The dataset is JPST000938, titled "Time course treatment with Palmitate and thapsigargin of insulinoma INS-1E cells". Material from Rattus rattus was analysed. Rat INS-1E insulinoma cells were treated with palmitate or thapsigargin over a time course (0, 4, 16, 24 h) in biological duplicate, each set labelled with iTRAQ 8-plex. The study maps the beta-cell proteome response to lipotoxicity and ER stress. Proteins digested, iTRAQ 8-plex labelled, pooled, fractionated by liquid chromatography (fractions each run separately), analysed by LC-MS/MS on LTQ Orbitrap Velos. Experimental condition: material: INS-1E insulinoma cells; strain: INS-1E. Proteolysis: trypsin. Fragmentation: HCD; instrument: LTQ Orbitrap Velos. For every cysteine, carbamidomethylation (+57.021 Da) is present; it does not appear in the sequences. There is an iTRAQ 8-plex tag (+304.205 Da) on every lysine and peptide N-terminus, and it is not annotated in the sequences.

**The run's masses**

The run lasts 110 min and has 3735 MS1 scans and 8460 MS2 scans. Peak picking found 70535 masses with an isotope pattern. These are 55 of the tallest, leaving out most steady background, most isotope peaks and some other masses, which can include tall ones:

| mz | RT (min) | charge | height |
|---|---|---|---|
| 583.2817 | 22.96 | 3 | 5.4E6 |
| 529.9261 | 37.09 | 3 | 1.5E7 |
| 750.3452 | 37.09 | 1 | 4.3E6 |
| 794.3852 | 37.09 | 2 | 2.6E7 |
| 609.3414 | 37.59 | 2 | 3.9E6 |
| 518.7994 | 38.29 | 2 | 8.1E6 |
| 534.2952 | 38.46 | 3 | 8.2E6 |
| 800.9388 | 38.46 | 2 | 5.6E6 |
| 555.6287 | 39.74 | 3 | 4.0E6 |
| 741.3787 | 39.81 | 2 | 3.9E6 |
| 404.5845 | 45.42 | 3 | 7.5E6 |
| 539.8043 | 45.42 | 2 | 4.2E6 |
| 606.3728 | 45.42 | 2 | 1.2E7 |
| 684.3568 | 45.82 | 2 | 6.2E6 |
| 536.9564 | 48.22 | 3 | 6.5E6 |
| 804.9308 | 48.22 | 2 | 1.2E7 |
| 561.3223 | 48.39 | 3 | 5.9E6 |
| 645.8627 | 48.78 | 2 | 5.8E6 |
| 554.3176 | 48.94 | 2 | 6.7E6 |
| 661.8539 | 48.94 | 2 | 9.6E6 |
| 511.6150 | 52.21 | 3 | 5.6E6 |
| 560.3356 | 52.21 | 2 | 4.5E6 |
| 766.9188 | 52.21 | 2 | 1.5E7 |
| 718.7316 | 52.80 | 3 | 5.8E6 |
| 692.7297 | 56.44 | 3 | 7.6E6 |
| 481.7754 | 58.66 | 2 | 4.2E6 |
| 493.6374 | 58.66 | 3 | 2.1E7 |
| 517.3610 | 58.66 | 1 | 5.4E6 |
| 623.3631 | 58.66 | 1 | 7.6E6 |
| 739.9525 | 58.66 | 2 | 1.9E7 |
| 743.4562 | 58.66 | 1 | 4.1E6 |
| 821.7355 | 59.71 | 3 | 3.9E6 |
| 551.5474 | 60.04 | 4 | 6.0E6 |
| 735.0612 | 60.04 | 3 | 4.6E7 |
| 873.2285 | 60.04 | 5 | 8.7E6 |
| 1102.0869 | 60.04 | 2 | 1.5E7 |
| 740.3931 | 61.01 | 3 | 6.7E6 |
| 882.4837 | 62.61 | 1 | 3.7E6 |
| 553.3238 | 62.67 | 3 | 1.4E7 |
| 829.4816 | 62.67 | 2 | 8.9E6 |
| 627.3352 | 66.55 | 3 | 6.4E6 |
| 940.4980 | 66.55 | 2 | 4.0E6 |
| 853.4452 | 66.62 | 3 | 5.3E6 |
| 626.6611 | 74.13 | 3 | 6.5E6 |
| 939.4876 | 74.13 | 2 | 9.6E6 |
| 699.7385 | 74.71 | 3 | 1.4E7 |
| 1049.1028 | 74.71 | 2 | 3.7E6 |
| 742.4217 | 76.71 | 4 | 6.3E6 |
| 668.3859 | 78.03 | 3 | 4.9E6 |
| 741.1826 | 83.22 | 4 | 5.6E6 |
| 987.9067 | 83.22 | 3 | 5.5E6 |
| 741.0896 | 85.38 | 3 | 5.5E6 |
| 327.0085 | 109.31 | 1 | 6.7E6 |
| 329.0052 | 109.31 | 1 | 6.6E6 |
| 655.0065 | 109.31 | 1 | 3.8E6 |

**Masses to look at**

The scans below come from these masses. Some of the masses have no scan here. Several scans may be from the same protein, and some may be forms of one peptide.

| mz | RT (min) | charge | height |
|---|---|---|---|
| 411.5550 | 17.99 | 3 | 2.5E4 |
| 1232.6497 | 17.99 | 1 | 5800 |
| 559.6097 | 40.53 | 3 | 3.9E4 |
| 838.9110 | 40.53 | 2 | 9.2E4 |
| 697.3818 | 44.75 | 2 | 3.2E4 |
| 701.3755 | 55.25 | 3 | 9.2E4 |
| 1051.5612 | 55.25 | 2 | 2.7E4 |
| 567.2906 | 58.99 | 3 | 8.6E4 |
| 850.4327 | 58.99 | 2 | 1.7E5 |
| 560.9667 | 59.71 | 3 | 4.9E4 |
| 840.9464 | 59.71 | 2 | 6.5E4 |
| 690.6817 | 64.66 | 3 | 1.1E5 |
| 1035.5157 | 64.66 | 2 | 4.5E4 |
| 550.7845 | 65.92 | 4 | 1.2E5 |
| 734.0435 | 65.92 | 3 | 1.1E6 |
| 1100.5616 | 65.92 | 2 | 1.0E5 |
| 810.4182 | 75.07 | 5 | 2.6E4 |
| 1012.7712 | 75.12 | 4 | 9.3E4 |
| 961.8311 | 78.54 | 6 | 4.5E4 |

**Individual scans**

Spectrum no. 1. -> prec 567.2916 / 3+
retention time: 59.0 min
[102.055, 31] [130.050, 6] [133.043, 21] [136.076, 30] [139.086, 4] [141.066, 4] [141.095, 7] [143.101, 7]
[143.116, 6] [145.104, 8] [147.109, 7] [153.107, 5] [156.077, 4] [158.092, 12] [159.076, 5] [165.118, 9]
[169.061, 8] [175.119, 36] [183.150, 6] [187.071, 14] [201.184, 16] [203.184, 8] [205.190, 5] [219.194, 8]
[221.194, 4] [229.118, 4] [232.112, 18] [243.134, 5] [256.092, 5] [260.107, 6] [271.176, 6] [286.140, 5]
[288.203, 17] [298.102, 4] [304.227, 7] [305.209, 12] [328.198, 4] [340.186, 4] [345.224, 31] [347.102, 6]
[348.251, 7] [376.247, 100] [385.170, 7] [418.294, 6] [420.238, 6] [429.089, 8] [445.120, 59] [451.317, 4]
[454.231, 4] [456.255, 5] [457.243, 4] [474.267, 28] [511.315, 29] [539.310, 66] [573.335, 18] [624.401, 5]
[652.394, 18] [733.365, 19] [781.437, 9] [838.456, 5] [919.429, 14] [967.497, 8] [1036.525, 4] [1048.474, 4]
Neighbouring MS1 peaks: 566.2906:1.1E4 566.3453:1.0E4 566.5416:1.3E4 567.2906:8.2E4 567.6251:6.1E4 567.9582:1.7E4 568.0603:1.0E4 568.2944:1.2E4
Matched peaks: y1 +R 175.119; y2 +L 288.203; y3 +G 345.224; y4 +E 474.267; y5 +V 573.335; y6 +C 733.365; y8 +GE 919.429; y9 +E 1048.474; b1 +A 376.247; b2 +Y 539.310; b3 +L 652.394; b4 +E 781.437; b5 +G 838.456; b6 +E 967.497; y1-NH3 158.092; y2-NH3 271.176; y3-NH3 328.198; y4-H2O 456.255; y4-NH3 457.243; a1 348.251; a2 511.315; a3 624.401; internal EG-CO 159.076; internal EG-H2O 169.061; internal EG 187.071; internal VE 229.118; internal CV-CO 232.112; internal LE 243.134; internal CV 260.107; internal VEG 286.140; internal GEC 347.102; imm. E 102.055; imm. C(cam) 133.043; imm. Y 136.076; whole tag 305.209
Peptide: AYLEGECVEGLR (prob. 99%)

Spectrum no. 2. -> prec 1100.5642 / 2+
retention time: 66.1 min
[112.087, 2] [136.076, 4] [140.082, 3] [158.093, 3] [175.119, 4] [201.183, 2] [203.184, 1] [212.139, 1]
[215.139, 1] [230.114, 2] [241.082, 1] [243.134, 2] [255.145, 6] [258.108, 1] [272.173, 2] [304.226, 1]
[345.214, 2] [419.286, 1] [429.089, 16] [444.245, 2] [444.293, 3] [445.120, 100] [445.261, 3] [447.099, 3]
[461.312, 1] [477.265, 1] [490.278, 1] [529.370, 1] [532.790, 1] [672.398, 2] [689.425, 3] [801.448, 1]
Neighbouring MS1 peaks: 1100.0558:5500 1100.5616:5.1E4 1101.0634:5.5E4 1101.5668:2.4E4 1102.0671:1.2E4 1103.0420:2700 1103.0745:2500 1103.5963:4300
Matched peaks: y1 +R 175.119; y2 +P 272.173; y4 +AF 490.278; b1 +R 461.312; b3 +LD 689.425; y1-NH3 158.093; y2-NH3 255.145; b3-NH3 672.398; b4-NH3 801.448; imm. R-NH3 112.087; imm. Y 136.076
Peptide: RLDEYTQEEIEAFPR (prob. 90%)

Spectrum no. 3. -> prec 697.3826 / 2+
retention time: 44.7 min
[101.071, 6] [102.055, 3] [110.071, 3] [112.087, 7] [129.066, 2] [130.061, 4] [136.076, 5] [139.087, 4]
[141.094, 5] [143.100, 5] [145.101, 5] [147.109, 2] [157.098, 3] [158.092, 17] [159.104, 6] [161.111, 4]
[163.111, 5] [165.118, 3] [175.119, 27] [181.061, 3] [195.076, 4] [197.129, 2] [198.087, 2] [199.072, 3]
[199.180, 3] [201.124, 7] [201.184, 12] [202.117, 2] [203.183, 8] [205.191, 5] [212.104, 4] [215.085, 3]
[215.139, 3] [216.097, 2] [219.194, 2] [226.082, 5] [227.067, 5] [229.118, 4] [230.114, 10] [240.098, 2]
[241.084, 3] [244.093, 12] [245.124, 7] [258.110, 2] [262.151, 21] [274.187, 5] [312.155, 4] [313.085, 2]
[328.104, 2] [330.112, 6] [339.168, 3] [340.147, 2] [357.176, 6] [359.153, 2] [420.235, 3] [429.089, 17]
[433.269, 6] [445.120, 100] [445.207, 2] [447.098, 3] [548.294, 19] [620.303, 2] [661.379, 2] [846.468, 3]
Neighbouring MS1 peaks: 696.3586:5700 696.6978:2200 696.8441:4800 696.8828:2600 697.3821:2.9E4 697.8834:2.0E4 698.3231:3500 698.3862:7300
Matched peaks: y1 +R 175.119; y2 +S 262.151; y5 +TQE 620.303; y7 +IL 846.468; b1 +Q 433.269; b2 +D 548.294; b3 +I 661.379; y1-NH3 158.092; y2-NH3 245.124; internal TQE 359.153; imm. Q 101.071; imm. E 102.055; imm. R-NH3 112.087
Peptide: QDILTQESR (prob. 99%)

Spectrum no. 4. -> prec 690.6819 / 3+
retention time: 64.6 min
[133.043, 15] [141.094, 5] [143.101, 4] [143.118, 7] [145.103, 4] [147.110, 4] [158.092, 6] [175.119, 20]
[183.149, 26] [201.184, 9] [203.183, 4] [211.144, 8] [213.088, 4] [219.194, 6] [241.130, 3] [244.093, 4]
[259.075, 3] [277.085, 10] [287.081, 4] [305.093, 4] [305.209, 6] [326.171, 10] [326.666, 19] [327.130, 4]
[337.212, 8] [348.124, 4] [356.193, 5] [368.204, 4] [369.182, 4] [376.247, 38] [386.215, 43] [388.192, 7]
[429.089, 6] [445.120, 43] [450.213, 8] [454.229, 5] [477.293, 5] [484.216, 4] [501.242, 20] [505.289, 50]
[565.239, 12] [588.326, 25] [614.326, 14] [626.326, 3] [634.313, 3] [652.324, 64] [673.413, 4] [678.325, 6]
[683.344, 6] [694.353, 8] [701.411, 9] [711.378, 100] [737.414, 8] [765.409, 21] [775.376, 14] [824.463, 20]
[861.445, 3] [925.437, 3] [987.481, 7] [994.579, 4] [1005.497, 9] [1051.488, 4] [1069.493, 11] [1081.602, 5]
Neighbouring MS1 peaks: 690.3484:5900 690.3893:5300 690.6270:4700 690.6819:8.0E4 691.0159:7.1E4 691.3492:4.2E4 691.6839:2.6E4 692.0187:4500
Matched peaks: y1 +R 175.119; y3 +QM[Oxidation] 450.213; y4 +D 565.239; y5 +I 678.325; y6 +P 775.376; y6(2+) 388.192; b1 +A 376.247; b2 +E 505.289; b3 +M[Oxidation] 652.324; b4 +I 765.409; b5 +C 925.437; b7 +SG 1069.493; y1-NH3 158.092; y3-CH4SO 386.215; y4-CH4SO 501.242; y5-CH4SO 614.326; y6-CH4SO 711.378; y6-CH4SO(2+) 356.193; y7-CH4SO 824.463; y9-CH4SO 994.579; y10-CH4SO 1081.602; b3-CH4SO 588.326; b3-H2O 634.313; b4-CH4SO 701.411; b5-CH4SO 861.445; b7-CH4SO 1005.497; b7-H2O 1051.488; a2 477.293; a4 737.414; internal CSG-H2O 287.081; internal CSG 305.093; internal PID 326.171; internal PIDQ 454.229; imm. C(cam) 133.043; whole tag 305.209
Peptide: AEM[Oxidation]ICSGILPIDQM[Oxidation]R (prob. 99%)

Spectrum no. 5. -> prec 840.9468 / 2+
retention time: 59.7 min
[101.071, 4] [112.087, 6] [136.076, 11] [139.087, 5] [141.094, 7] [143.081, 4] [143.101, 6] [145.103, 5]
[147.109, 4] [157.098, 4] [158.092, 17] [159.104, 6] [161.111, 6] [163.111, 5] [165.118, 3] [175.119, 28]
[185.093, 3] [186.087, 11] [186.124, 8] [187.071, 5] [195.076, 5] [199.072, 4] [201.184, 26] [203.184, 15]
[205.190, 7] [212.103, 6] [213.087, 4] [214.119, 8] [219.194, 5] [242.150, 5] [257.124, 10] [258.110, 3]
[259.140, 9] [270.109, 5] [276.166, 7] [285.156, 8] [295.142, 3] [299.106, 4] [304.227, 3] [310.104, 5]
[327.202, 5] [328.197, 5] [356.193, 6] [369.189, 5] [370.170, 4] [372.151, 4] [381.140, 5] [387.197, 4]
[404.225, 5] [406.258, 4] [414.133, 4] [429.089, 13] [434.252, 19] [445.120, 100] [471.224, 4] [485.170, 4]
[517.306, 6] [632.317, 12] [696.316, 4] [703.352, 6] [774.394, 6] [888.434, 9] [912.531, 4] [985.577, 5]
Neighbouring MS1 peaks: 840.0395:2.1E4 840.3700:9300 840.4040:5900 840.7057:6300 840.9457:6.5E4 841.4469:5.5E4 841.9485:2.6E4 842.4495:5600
Matched peaks: y1 +R 175.119; y2 +T 276.166; y3 +Q 404.225; y4 +L 517.306; y9 985.577; b1 +E 434.252; b3 +M[Oxidation]D 696.316; y1-NH3 158.092; y2-NH3 259.140; y3-NH3 387.197; b3-CH4SO 632.317; b4-CH4SO 703.352; b5-CH4SO 774.394; b6-CH4SO 888.434; a1 406.258; internal AAN 257.124; internal DAA 258.110; internal ANV 285.156; internal NVL 327.202; internal AANV 356.193; internal DAAN 372.151; imm. Q 101.071; imm. R-NH3 112.087
Peptide: EM[Oxidation]DAANVLLQTR (prob. 99%)

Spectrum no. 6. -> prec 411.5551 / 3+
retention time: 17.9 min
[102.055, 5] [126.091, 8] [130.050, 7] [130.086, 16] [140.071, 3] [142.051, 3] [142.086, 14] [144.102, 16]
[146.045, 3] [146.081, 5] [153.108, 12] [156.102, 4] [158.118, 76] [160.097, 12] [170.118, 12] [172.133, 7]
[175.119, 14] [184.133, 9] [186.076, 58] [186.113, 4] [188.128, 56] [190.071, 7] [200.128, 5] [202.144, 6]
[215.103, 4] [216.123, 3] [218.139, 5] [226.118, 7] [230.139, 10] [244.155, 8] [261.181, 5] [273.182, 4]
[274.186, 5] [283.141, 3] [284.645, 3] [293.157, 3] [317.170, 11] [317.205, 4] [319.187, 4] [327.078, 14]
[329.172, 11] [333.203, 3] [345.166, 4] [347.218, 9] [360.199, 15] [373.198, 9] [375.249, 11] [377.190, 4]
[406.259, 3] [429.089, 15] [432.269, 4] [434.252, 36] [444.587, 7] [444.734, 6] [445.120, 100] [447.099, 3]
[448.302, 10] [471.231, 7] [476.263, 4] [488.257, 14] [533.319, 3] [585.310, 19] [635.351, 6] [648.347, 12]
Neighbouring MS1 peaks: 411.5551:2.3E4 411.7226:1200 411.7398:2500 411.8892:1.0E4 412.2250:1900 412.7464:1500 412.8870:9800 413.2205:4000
Matched peaks: y1 +R 175.119; y3 +GQ 360.199; y4 +Q 488.257; y5 +P 585.310; y5(2+) 293.157; b1 +E 434.252; b2 +V 533.319; b3 +D 648.347; y4-NH3 471.231; y5-NH3(2+) 284.645; a1 406.259; imm. E 102.055
Peptide: EVDPQGQR (prob. 99%)

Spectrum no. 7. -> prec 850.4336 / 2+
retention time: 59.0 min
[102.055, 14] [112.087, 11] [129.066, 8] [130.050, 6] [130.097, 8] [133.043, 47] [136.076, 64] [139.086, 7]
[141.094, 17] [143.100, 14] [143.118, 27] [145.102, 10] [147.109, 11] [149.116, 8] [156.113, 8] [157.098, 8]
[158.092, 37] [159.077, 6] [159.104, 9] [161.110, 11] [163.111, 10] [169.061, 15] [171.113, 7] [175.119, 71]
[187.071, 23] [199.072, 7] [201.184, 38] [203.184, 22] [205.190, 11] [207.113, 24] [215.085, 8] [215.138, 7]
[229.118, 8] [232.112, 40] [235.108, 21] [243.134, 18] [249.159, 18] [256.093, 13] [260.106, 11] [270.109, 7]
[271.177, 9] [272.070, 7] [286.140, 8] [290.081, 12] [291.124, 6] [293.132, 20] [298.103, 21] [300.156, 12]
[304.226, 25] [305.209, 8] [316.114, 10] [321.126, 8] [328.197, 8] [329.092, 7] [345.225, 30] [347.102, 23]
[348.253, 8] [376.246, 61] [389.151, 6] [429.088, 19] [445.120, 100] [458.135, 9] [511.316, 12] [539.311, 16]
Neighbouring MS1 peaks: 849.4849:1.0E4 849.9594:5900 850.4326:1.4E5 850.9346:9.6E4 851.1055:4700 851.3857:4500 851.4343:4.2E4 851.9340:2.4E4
The same neutral mass as scan 1, at another charge and at about the same time. Recurring here: that scan's b1, b2, y1 and y3.
Matched peaks: y1 +R 175.119; y3 +GL 345.225; b1 +A 376.246; b2 +Y 539.311; y1-NH3 158.092; y2-NH3 271.177; y3-NH3 328.197; a1 348.253; a2 511.316; internal VEG 286.140; internal EGE-H2O 298.103; internal LEG 300.156; internal EGE 316.114; internal GEC-H2O 329.092; internal GEC 347.102; internal ECV 389.151; imm. E 102.055; imm. R-NH3 112.087; imm. C(cam) 133.043; imm. Y 136.076; whole tag 305.209
Peptide: AYLEGECVEGLR (prob. 90%)

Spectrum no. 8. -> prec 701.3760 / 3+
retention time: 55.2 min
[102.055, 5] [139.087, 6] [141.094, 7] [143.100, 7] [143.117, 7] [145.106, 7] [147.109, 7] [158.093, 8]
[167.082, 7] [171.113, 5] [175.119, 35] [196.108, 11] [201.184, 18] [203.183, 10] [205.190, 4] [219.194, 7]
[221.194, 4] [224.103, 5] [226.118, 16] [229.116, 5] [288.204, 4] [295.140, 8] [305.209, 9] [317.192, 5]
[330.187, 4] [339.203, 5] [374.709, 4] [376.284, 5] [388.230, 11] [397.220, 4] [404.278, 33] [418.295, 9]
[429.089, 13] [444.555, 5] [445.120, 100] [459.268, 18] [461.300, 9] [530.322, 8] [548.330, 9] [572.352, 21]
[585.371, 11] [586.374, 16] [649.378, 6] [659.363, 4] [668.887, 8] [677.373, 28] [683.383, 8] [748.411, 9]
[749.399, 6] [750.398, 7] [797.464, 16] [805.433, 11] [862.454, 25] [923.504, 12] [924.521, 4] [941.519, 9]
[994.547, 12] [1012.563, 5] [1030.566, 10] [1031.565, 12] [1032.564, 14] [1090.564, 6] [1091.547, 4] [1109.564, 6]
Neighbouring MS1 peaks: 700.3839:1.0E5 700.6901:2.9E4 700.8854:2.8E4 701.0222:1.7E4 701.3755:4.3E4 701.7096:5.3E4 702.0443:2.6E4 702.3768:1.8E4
Matched peaks: y1 +R 175.119; y3 +AA 317.192; y4 +A 388.230; y5 +A 459.268; y6 +L 572.352; y8 +PQ 797.464; y10 +GS 941.519; y11 +A 1012.563; b1 +V 404.278; b2 +G 461.300; b3 +S 548.330; b4 +E 677.373; b5 +A 748.411; b6 +G 805.433; b7 +G 862.454; b9 +LD 1090.564; y1-NH3 158.093; y7-NH3 683.383; y10-H2O 923.504; y11-H2O 994.547; y12-H2O 1109.564; b3-H2O 530.322; b4-H2O 659.363; a1 376.284; a4 649.378; internal GL-CO 143.117; internal GL 171.113; internal PQ 226.118; internal LD 229.116; internal PQL 339.203; imm. E 102.055; whole tag 305.209; y10-H2O iso1 924.521
Peptide: VGSEAGGLDAGSPQLAAAAR (prob. 99%)

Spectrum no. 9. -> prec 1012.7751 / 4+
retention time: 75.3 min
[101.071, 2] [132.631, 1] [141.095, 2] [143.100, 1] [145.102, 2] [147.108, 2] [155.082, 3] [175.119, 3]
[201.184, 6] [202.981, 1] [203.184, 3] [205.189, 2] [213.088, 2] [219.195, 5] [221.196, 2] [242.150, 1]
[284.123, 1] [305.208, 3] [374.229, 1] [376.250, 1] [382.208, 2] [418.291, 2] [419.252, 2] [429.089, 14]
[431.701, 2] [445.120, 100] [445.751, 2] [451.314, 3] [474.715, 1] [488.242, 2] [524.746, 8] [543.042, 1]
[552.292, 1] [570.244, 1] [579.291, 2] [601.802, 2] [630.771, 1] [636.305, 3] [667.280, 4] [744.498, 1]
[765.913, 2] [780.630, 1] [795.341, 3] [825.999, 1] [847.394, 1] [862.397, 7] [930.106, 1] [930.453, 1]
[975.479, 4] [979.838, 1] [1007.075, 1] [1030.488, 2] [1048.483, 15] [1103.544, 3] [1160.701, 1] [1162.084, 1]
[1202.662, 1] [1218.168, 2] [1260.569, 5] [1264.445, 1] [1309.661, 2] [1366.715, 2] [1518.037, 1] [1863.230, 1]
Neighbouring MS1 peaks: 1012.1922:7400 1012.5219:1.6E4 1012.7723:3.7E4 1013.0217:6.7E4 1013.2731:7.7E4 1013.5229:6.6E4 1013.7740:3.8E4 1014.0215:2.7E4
Matched peaks: y1 +R 175.119; y6 667.280; y7 +Q 795.341; y10 +PGV 1048.483; y10(2+) 524.746; y12 +PD 1260.569; y12(2+) 630.771; b1 +N 419.252; b2 +C 579.291; b3 +G 636.305; b5 +PE 862.397; b6 +L 975.479; b7 +Q 1103.544; y10-H2O 1030.488; internal GPE 284.123; internal PGVQ 382.208; imm. Q 101.071; whole tag 305.208
Peptide: NCGPELQVTNIDKLENALVAPDPGVQTSGSCR (prob. 90%)

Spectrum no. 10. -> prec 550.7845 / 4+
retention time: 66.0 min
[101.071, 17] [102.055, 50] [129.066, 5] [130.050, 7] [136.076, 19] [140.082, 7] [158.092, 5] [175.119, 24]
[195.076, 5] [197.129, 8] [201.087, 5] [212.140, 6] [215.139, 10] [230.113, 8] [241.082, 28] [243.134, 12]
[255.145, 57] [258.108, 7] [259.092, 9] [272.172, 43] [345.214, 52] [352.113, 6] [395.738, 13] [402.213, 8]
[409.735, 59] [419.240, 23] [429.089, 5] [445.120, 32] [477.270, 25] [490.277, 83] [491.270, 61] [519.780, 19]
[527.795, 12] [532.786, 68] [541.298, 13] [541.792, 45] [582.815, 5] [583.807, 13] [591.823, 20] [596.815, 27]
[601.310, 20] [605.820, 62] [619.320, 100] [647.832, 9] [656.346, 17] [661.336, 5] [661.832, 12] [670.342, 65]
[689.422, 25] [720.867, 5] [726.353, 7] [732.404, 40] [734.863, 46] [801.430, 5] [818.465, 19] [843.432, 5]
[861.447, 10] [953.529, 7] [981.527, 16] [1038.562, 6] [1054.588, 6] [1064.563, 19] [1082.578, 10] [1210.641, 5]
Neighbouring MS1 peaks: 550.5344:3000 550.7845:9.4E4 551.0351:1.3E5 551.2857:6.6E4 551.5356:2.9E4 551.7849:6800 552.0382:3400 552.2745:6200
The same neutral mass as scan 2, in a different charge state and at about the same time. The peaks in common include that scan's b3, y1, y2 and y4.
Matched peaks: y1 +R 175.119; y2 +P 272.172; y3 +F 419.240; y4 +A 490.277; y5 +E 619.320; y6 +I 732.404; y7 +E 861.447; b3 +RLD 689.422; b3(2+) 345.214; b4 +E 818.465; b4(2+) 409.735; b5 +Y 981.527; b5(2+) 491.270; b6 +T 1082.578; b6(2+) 541.792; b7 +Q 1210.641; b7(2+) 605.820; b8(2+) +E 670.342; b9(2+) +E 734.863; y1-NH3 158.092; y2-NH3 255.145; y3-NH3 402.213; y5-H2O 601.310; y7-H2O 843.432; b4-NH3 801.430; b6-H2O 1064.563; b6-H2O(2+) 532.786; b7-H2O(2+) 596.815; b8-H2O(2+) 661.336; b8-NH3(2+) 661.832; b9-NH3(2+) 726.353; a5 953.529; a6 1054.588; internal EA 201.087; internal EI-CO 215.139; internal TQ 230.113; internal EE-H2O 241.082; internal EI 243.134; internal QE 258.108; internal EE 259.092; imm. Q 101.071; imm. E 102.055; imm. Y 136.076
Peptide: RLDEYTQEEIEAFPR (prob. 99%)

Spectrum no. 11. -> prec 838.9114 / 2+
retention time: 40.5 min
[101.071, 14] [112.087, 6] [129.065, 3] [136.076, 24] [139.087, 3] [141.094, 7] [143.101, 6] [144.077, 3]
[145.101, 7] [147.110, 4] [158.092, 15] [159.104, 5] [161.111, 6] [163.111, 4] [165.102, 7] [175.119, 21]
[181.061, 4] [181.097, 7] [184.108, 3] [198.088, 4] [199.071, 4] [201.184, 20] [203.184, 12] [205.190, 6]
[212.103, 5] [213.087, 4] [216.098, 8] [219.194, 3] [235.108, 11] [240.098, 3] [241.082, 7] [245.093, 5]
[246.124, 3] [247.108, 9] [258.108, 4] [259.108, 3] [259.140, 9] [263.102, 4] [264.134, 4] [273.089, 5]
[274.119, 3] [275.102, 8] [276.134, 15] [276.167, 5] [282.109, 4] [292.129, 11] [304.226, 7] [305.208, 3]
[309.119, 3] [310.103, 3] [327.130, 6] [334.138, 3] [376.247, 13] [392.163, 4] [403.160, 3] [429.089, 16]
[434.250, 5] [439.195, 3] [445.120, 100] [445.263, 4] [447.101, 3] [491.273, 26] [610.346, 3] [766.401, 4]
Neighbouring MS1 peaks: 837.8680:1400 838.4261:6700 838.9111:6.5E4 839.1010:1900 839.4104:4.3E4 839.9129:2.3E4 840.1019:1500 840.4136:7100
Matched peaks: y1 +R 175.119; y2 +T 276.167; b1 +A 376.247; b2 +D 491.273; b4 +FQ 766.401; y1-NH3 158.092; y2-NH3 259.140; a3 610.346; internal FQY 439.195; imm. Q 101.071; imm. R-NH3 112.087; imm. Y 136.076; whole tag 305.208
Peptide: ADFQYQESQTR (prob. 99%)

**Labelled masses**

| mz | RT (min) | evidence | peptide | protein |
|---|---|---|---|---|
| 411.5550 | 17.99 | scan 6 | EVDPQGQR | Dnm1 |
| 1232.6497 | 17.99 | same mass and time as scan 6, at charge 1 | EVDPQGQR | Dnm1 |
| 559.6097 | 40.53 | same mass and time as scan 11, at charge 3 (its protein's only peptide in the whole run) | ADFQYQESQTR | Fam76a (rests on one peptide) |
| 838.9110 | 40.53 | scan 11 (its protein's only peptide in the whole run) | ADFQYQESQTR | Fam76a (rests on one peptide) |
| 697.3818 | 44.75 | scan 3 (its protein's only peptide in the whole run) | QDILTQESR | Ncor1 (rests on one peptide) |
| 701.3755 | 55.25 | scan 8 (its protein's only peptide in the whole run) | VGSEAGGLDAGSPQLAAAAR | Mtrf1l (rests on one peptide) |
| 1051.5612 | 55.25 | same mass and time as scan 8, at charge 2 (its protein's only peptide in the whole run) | VGSEAGGLDAGSPQLAAAAR | Mtrf1l (rests on one peptide) |
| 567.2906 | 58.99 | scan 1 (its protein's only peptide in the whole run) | AYLEGECVEGLR | RT1.Ag (rests on one peptide) |
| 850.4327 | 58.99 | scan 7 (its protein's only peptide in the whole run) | AYLEGECVEGLR | RT1.Ag (rests on one peptide) |
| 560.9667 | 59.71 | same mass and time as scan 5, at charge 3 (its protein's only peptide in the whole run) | EM[Oxidation]DAANVLLQTR | Usp40 (rests on one peptide) |
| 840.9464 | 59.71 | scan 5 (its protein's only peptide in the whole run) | EM[Oxidation]DAANVLLQTR | Usp40 (rests on one peptide) |
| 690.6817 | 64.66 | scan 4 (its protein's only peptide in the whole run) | AEM[Oxidation]ICSGILPIDQM[Oxidation]R | Lsg1 (rests on one peptide) |
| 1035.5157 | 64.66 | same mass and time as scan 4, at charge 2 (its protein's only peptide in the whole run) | AEM[Oxidation]ICSGILPIDQM[Oxidation]R | Lsg1 (rests on one peptide) |
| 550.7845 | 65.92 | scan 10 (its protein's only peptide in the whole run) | RLDEYTQEEIEAFPR | Mrpl13 (rests on one peptide) |
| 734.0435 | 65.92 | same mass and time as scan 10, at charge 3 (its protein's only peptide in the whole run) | RLDEYTQEEIEAFPR | Mrpl13 (rests on one peptide) |
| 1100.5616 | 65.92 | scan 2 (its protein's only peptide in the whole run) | RLDEYTQEEIEAFPR | Mrpl13 (rests on one peptide) |
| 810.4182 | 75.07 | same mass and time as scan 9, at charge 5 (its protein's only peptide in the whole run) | NCGPELQVTNIDKLENALVAPDPGVQTSGSCR | Tut7 (rests on one peptide) |
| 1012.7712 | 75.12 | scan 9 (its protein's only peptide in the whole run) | NCGPELQVTNIDKLENALVAPDPGVQTSGSCR | Tut7 (rests on one peptide) |
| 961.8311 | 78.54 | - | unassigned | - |